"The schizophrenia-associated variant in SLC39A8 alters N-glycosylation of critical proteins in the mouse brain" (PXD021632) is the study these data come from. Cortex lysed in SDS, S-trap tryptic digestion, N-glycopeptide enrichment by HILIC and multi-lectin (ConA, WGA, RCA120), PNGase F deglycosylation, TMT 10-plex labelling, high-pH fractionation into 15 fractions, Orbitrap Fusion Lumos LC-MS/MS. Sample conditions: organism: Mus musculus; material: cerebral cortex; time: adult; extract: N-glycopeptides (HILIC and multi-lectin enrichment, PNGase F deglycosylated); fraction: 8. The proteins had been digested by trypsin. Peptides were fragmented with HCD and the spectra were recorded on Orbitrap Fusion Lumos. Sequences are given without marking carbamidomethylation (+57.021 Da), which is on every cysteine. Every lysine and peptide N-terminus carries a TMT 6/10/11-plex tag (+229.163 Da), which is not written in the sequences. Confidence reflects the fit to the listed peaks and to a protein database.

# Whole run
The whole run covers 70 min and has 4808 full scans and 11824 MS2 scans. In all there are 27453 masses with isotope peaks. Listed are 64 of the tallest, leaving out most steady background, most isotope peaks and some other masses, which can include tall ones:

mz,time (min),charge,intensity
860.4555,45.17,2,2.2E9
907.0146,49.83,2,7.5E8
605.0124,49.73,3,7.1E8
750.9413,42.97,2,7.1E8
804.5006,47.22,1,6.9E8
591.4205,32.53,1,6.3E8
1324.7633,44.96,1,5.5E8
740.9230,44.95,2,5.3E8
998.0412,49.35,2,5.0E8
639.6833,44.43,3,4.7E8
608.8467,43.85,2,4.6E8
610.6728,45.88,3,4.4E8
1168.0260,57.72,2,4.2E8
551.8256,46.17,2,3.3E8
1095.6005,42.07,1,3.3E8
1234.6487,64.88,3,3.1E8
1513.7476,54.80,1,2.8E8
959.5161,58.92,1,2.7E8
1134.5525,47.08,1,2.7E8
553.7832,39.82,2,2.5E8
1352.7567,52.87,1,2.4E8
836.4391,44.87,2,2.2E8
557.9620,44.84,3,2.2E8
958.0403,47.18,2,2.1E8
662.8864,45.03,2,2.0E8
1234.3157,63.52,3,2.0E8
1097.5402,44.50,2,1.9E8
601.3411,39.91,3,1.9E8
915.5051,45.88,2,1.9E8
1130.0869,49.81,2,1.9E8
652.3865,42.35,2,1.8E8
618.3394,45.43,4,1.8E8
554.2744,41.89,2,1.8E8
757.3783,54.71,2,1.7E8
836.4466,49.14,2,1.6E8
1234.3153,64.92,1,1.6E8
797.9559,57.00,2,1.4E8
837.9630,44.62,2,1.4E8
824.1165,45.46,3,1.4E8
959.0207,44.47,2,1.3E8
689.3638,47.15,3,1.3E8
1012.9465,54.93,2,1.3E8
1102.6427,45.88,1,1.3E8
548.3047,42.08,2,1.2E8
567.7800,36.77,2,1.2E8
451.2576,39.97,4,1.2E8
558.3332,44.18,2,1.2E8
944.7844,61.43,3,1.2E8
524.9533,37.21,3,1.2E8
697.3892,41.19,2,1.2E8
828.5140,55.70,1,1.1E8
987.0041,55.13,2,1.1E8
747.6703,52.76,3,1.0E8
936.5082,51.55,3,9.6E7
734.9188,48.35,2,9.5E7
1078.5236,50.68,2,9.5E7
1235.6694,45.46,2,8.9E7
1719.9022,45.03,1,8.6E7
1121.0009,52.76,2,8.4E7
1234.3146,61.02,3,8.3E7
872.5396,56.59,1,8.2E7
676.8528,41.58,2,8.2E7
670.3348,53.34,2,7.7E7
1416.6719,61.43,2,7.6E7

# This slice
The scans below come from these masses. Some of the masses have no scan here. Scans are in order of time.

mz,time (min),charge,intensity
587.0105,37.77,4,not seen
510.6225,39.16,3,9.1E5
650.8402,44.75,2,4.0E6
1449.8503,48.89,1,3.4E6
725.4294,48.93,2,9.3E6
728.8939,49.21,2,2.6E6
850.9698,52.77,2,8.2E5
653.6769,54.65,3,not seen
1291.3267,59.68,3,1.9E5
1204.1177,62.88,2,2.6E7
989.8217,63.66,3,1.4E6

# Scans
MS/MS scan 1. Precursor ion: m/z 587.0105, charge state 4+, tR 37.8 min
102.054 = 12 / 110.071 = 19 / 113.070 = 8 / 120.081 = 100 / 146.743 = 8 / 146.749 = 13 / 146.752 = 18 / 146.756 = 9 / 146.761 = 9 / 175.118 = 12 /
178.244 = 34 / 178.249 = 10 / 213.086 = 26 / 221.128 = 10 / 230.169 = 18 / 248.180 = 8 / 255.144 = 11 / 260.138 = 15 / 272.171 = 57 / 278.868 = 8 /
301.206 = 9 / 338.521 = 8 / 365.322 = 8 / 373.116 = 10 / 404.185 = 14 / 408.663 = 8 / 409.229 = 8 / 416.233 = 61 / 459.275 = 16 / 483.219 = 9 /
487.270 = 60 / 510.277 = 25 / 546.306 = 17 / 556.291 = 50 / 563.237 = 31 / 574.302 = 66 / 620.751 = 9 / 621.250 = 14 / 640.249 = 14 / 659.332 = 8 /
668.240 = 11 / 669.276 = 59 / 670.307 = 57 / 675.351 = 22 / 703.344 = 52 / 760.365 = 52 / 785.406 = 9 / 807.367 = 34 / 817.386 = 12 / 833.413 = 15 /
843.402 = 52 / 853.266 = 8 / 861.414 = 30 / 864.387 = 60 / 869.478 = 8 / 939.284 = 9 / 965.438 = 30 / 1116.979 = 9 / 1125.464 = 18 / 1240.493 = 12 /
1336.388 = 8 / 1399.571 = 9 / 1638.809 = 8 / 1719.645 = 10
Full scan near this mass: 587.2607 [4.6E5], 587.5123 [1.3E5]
Putative peptide: AN(+0.98)ASEGTFPN(+0.98)CTGHCTHPR (very high, 99%)
Annotated peaks: Imm-E (102.05) | Imm-H (110.07) | Imm-F (120.08) | y1 (175.12) | internal PN(+0.98) (213.09) | tag ion (230.17) | y2-NH3 (255.14) | y2 (272.17) | b1 (301.21) | internal PN(+0.98)C (373.12) | y6 2+ (404.19) | y3 (409.23) | b2 (416.23) | a3 (459.28) | y8 2+ (483.22) | b3 (487.27) | y4 (510.28) | a4 (546.31) | b4-H2O (556.29) | y9 2+ (563.24) | b4 (574.30) | y10 2+ (620.75) | internal PN(+0.98)CTGH (668.24) | y11 2+ (669.28) | y5 (670.31) | a5 (675.35) | b5 (703.34) | b6 (760.37) | y6 (807.37) | a7 (833.41) | b7-H2O (843.40) | b7 (861.41) | y7 (864.39) | y8 (965.44) | y9 (1125.46) | y10 (1240.49)

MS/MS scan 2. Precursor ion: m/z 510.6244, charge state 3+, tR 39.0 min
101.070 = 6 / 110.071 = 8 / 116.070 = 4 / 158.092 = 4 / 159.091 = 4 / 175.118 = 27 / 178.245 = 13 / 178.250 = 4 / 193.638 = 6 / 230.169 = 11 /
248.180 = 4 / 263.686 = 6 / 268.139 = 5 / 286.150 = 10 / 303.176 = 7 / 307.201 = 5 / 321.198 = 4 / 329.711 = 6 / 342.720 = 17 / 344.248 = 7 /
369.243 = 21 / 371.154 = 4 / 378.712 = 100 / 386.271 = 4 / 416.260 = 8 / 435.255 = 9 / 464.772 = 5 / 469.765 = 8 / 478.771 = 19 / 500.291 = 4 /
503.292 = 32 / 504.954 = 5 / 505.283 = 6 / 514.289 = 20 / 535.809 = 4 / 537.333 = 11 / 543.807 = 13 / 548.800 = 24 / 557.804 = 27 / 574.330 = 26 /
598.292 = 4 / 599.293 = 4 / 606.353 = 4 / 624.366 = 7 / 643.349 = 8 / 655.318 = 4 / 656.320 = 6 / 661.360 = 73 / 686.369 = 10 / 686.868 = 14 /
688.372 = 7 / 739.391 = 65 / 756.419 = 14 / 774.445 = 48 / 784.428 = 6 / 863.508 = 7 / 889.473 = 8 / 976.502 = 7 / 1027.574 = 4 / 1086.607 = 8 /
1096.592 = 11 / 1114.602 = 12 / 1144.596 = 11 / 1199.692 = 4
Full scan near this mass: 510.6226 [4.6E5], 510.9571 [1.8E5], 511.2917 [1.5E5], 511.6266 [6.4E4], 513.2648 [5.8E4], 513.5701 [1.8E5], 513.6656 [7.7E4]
Putative peptide: RPASN(+0.98)ISASIQR (very high, 99%)
Annotated peaks: Imm-Q (101.07) | y1-NH3 (158.09) | y1 (175.12) | b1 2+ (193.64) | tag ion (230.17) | y2-NH3 (286.15) | y2 (303.18) | b4 2+ (321.20) | internal PASN(+0.98) (371.15) | b5 2+ (378.71) | b1 (386.27) | y3 (416.26) | b6 2+ (435.26) | b7-H2O 2+ (469.77) | b7 2+ (478.77) | y4 (503.29) | b8-H2O 2+ (505.28) | b8 2+ (514.29) | b3-NH3 (537.33) | b9-H2O 2+ (548.80) | b9 2+ (557.80) | y5 (574.33) | b4-NH3 (624.37) | y6-H2O (643.35) | y6 (661.36) | b5-NH3 (739.39) | b5 (756.42) | y7 (774.45) | y8 (889.47) | y9 (976.50) | b8 (1027.57) | a9 (1086.61) | b9-H2O (1096.59) | b9 (1114.60) | y11 (1144.60)

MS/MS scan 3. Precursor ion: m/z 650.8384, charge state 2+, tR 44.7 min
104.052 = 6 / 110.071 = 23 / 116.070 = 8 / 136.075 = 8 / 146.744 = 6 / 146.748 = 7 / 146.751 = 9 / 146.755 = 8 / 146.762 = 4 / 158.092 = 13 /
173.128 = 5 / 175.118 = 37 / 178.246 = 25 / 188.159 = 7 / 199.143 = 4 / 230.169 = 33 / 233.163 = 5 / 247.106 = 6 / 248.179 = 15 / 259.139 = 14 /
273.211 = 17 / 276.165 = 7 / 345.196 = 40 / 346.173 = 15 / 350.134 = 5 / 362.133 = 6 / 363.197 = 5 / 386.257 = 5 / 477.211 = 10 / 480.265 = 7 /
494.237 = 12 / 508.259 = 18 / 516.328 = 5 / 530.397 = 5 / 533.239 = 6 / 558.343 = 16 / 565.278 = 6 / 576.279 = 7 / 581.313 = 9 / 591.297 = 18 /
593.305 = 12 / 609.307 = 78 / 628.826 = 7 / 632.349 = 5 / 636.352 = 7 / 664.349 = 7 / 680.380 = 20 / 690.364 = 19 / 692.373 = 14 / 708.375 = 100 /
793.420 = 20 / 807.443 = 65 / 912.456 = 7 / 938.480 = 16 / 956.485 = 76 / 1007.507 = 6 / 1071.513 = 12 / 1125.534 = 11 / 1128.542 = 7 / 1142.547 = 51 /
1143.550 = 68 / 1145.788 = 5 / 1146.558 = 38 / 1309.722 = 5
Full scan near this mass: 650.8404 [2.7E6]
Putative peptide: N(+0.98)YTVVMSTR (very high, 99%)
Annotated peaks: Imm-M (104.05) | Imm-Y (136.08) | y1-NH3 (158.09) | y1 (175.12) | internal VV (199.14) | tag ion (230.17) | y2-NH3 (259.14) | y2 (276.17) | b1 (345.20) | y3-NH3 (346.17) | y3 (363.20) | y4-NH3 (477.21) | a2 (480.27) | y4 (494.24) | b2 (508.26) | y5-NH3 (576.28) | a3 (581.31) | b3-H2O (591.30) | y5 (593.31) | b3 (609.31) | a4 (680.38) | b4-H2O (690.36) | y6 (692.37) | b4 (708.38) | y7 (793.42) | b5 (807.44) | b6 (938.48) | y8 (956.49) | b7-H2O (1007.51)

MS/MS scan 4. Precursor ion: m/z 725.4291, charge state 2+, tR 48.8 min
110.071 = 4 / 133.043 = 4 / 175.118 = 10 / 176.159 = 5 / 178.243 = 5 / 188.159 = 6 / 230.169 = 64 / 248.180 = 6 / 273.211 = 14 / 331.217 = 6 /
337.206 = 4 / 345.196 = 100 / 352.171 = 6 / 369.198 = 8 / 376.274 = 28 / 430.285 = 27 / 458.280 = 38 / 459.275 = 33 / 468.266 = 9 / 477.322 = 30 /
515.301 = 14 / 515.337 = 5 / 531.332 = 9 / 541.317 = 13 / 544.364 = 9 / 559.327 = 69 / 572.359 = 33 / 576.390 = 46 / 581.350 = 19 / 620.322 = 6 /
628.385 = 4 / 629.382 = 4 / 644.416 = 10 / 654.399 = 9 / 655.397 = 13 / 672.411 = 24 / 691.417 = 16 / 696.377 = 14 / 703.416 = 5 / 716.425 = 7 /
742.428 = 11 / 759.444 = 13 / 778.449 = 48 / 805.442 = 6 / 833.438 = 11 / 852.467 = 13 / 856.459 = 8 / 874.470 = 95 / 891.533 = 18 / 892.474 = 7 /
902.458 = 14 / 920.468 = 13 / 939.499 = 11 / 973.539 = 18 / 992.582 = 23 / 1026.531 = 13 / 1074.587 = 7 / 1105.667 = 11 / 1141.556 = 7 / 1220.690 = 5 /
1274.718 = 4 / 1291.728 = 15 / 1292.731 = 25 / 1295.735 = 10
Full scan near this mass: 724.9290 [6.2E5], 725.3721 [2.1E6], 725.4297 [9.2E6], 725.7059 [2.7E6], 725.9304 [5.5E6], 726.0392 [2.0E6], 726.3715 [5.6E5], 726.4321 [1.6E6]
Putative peptide: DITISN(+0.98)VTK (very high, 99%)
Annotated peaks: tag ion (230.17) | y4-H2O 2+ (337.21) | b1 (345.20) | y1 (376.27) | a2 (430.29) | b2 (458.28) | y2 (477.32) | a3 (531.33) | b3-H2O (541.32) | b3 (559.33) | y3 (576.39) | a4 (644.42) | b4-H2O (654.40) | b4 (672.41) | y4 (691.42) | prec-H2O 2+ (716.43) | b5 (759.44) | y5 (778.45) | b6-H2O (856.46) | b6 (874.47) | y6 (891.53) | b7 (973.54) | y7 (992.58) | b8 (1074.59) | y8 (1105.67)

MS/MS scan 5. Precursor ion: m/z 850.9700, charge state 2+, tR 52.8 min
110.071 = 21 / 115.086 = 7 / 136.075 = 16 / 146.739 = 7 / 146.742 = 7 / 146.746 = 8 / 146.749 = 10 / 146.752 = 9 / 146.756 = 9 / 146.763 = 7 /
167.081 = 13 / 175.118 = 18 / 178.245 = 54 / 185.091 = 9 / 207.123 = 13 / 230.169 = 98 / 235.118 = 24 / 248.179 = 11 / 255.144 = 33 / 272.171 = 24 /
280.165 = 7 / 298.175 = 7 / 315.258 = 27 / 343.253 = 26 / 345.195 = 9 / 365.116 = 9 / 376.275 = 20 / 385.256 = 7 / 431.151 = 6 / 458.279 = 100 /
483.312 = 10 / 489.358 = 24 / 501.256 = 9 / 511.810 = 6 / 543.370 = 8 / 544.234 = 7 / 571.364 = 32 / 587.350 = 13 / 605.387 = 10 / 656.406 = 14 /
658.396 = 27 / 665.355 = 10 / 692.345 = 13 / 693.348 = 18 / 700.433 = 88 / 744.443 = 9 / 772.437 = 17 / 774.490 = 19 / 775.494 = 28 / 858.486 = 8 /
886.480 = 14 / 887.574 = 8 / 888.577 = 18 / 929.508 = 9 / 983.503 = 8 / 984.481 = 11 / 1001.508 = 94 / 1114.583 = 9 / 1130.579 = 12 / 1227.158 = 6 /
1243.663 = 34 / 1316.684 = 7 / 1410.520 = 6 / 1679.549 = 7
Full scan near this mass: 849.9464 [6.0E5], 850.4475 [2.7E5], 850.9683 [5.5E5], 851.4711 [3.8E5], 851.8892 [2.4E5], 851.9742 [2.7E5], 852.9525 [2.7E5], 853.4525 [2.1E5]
Putative peptide: LDLSNNN(+0.98)LTTLPR (very high, 99%)
Annotated peaks: y1 (175.12) | tag ion (230.17) | y2-NH3 (255.14) | y2 (272.17) | a1 (315.26) | b1 (343.25) | y3 (385.26) | internal SNNN(+0.98) (431.15) | b2 (458.28) | a3 (543.37) | b3 (571.36) | y5 (587.35) | b4 (658.40) | y6 (700.43) | a5 (744.44) | b5 (772.44) | a6 (858.49) | b6 (886.48) | y8 (929.51) | b7-H2O (983.50) | b7-NH3 (984.48) | b7 (1001.51) | b8 (1114.58) | y10 (1130.58) | y11 (1243.66) | b10 (1316.68)

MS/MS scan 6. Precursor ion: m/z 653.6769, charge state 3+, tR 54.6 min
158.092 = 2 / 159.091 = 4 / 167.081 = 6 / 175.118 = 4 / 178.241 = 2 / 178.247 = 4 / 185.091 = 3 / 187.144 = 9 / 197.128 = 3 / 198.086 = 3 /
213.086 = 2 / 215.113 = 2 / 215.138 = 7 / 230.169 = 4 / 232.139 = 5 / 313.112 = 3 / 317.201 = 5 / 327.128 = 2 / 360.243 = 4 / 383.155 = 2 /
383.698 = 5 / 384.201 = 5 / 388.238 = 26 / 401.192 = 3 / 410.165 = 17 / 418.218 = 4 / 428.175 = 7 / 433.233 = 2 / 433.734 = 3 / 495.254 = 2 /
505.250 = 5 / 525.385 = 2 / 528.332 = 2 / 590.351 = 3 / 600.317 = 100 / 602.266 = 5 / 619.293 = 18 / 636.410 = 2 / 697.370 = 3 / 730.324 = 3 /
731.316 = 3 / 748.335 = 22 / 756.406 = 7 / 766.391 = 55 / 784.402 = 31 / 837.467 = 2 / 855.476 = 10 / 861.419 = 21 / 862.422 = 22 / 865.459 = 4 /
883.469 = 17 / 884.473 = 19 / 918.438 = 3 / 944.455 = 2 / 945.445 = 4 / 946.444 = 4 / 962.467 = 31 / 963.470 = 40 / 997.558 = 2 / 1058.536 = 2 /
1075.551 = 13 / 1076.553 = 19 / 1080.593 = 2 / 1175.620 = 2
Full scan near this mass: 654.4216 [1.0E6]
Putative peptide: SAPDPSVITLENSWGR at M+1 (very high, 99%)
Annotated peaks: y1-NH3 (158.09) | Imm-W (159.09) | internal PS-H2O (167.08) | y1 (175.12) | internal PS (185.09) | internal IT-CO (187.14) | internal IT-H2O (197.13) | internal PD (213.09) | y2-NH3 (215.11) | internal IT (215.14) | tag ion (230.17) | y2 (232.14) | b1 (317.20) | a2 (360.24) | b2 (388.24) | y3-NH3 (401.19) | y3 (418.22) | y4 (505.25) | b4 (600.32) | y5-NH3 (602.27) | y5 (619.29) | b5 (697.37) | y6-H2O (730.32) | y6-NH3 (731.32) | y6 (748.34) | a6 (756.41) | b6-H2O (766.39) | b6 (784.40) | a7 (855.48) | y7 (861.42) | y7 isotope (862.42) | b7-H2O (865.46) | b7 (883.47) | b7 isotope (884.47) | y8-H2O (944.46) | y8-NH3 (945.45) | y8-NH3 isotope (946.44) | y8 (962.47) | y8 isotope (963.47) | y9 (1075.55) | y9 isotope (1076.55)

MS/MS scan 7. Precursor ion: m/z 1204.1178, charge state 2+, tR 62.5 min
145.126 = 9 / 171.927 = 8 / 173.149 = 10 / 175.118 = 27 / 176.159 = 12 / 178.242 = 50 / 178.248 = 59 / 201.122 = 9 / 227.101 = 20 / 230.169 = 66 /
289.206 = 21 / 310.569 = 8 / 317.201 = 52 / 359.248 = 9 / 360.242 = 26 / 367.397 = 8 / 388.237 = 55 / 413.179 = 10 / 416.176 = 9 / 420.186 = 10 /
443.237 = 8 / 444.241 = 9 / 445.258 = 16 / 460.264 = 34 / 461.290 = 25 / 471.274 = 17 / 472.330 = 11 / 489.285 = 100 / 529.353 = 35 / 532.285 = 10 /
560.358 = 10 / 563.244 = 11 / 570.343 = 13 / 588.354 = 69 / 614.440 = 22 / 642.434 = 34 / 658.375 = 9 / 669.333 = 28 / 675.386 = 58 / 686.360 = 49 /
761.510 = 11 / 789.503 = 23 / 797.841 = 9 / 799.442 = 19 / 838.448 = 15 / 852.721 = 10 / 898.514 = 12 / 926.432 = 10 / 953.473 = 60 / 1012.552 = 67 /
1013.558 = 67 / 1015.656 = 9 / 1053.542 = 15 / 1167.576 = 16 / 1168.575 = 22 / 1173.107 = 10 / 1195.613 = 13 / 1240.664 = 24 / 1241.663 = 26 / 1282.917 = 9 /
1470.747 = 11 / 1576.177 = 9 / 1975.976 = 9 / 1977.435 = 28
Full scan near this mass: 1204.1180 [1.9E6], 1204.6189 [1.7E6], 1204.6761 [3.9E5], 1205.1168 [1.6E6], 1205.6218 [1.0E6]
Putative peptide: SATVSYDVDLDNVLPEWVR (very high, 99%)
Annotated peaks: y1 (175.12) | internal TV (201.12) | internal PE (227.10) | tag ion (230.17) | a1 (289.21) | b1 (317.20) | a2 (360.24) | b2 (388.24) | internal PEW (413.18) | y3-NH3 (443.24) | y3 (460.26) | a3 (461.29) | b3-H2O (471.27) | b3 (489.29) | a4 (560.36) | b4-H2O (570.34) | b4 (588.35) | y5-NH3 (669.33) | b5 (675.39) | y5 (686.36) | y6 (799.44) | b6 (838.45) | y7 (898.51) | b7 (953.47) | y8 (1012.55) | y8 isotope (1013.56) | b9 (1167.58) | b9 isotope (1168.58) | prec-NH3 2+ (1195.61) | y10 (1240.66) | y10 isotope (1241.66)

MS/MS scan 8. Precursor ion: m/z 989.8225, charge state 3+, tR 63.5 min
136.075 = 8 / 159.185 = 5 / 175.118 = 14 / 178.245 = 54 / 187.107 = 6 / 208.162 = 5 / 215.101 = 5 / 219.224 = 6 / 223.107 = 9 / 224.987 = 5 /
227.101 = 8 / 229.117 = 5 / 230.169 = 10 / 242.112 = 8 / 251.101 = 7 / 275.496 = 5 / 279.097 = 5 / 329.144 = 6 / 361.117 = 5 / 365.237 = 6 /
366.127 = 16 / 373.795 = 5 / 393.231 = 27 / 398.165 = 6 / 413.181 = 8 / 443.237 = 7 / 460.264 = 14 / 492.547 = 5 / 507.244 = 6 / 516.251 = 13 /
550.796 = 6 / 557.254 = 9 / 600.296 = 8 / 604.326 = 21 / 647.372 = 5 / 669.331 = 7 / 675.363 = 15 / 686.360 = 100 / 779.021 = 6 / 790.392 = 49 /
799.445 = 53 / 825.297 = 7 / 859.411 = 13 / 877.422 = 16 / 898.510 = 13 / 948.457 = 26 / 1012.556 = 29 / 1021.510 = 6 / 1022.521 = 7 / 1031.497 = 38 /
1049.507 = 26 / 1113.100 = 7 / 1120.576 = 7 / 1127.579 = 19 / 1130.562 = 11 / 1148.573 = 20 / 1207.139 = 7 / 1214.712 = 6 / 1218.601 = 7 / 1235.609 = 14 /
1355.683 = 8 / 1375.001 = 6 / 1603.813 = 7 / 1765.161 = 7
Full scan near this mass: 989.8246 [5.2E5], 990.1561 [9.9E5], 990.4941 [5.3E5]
Against scan 7, this peptide measures about 560.22 Da heavier. The peaks in common include scan 7's y1, y3, y5, y6, y7 and y8. Shifted by that mass: that scan's b1 to 877.42 (b6 here), b2 to 948.46 (b7 here), b3 to 1049.51 (b8 here), b4 to 1148.57 (b9 here), b5 to 1235.61 (b10 here).
Putative peptide: YPNADSATVSYDVDLDNVLPEWVR (very high, 99%)
Annotated peaks: Imm-Y (136.08) | y1 (175.12) | internal VS (187.11) | internal DV (215.10) | internal SY-CO (223.11) | internal PE (227.10) | internal DL (229.12) | tag ion (230.17) | internal SY (251.10) | internal YD (279.10) | internal DNV (329.14) | a1 (365.24) | internal SYD (366.13) | b1 (393.23) | internal PNAD (398.17) | internal PEW (413.18) | y3-NH3 (443.24) | y3 (460.26) | b3 (604.33) | a4 (647.37) | y5-NH3 (669.33) | b4 (675.36) | y5 (686.36) | b5 (790.39) | y6 (799.45) | b6-H2O (859.41) | b6 (877.42) | y7 (898.51) | b7 (948.46) | y8 (1012.56) | a8 (1021.51) | a8 isotope (1022.52) | b8-H2O (1031.50) | b8 (1049.51) | a9 (1120.58) | y9 (1127.58) | b9-H2O (1130.56) | b9 (1148.57) | b10 (1235.61) | y11 (1355.68)

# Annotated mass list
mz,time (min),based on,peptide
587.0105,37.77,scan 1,AN(+0.98)ASEGTFPN(+0.98)CTGHCTHPR
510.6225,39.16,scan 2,RPASN(+0.98)ISASIQR
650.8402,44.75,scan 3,N(+0.98)YTVVMSTR
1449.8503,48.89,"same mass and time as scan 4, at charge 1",DITISN(+0.98)VTK
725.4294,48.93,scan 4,DITISN(+0.98)VTK
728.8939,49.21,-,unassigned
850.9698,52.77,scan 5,LDLSNNN(+0.98)LTTLPR
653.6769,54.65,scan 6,SAPDPSVITLENSWGR at M+1
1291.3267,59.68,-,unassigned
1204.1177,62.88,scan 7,SATVSYDVDLDNVLPEWVR
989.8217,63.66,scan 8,YPNADSATVSYDVDLDNVLPEWVR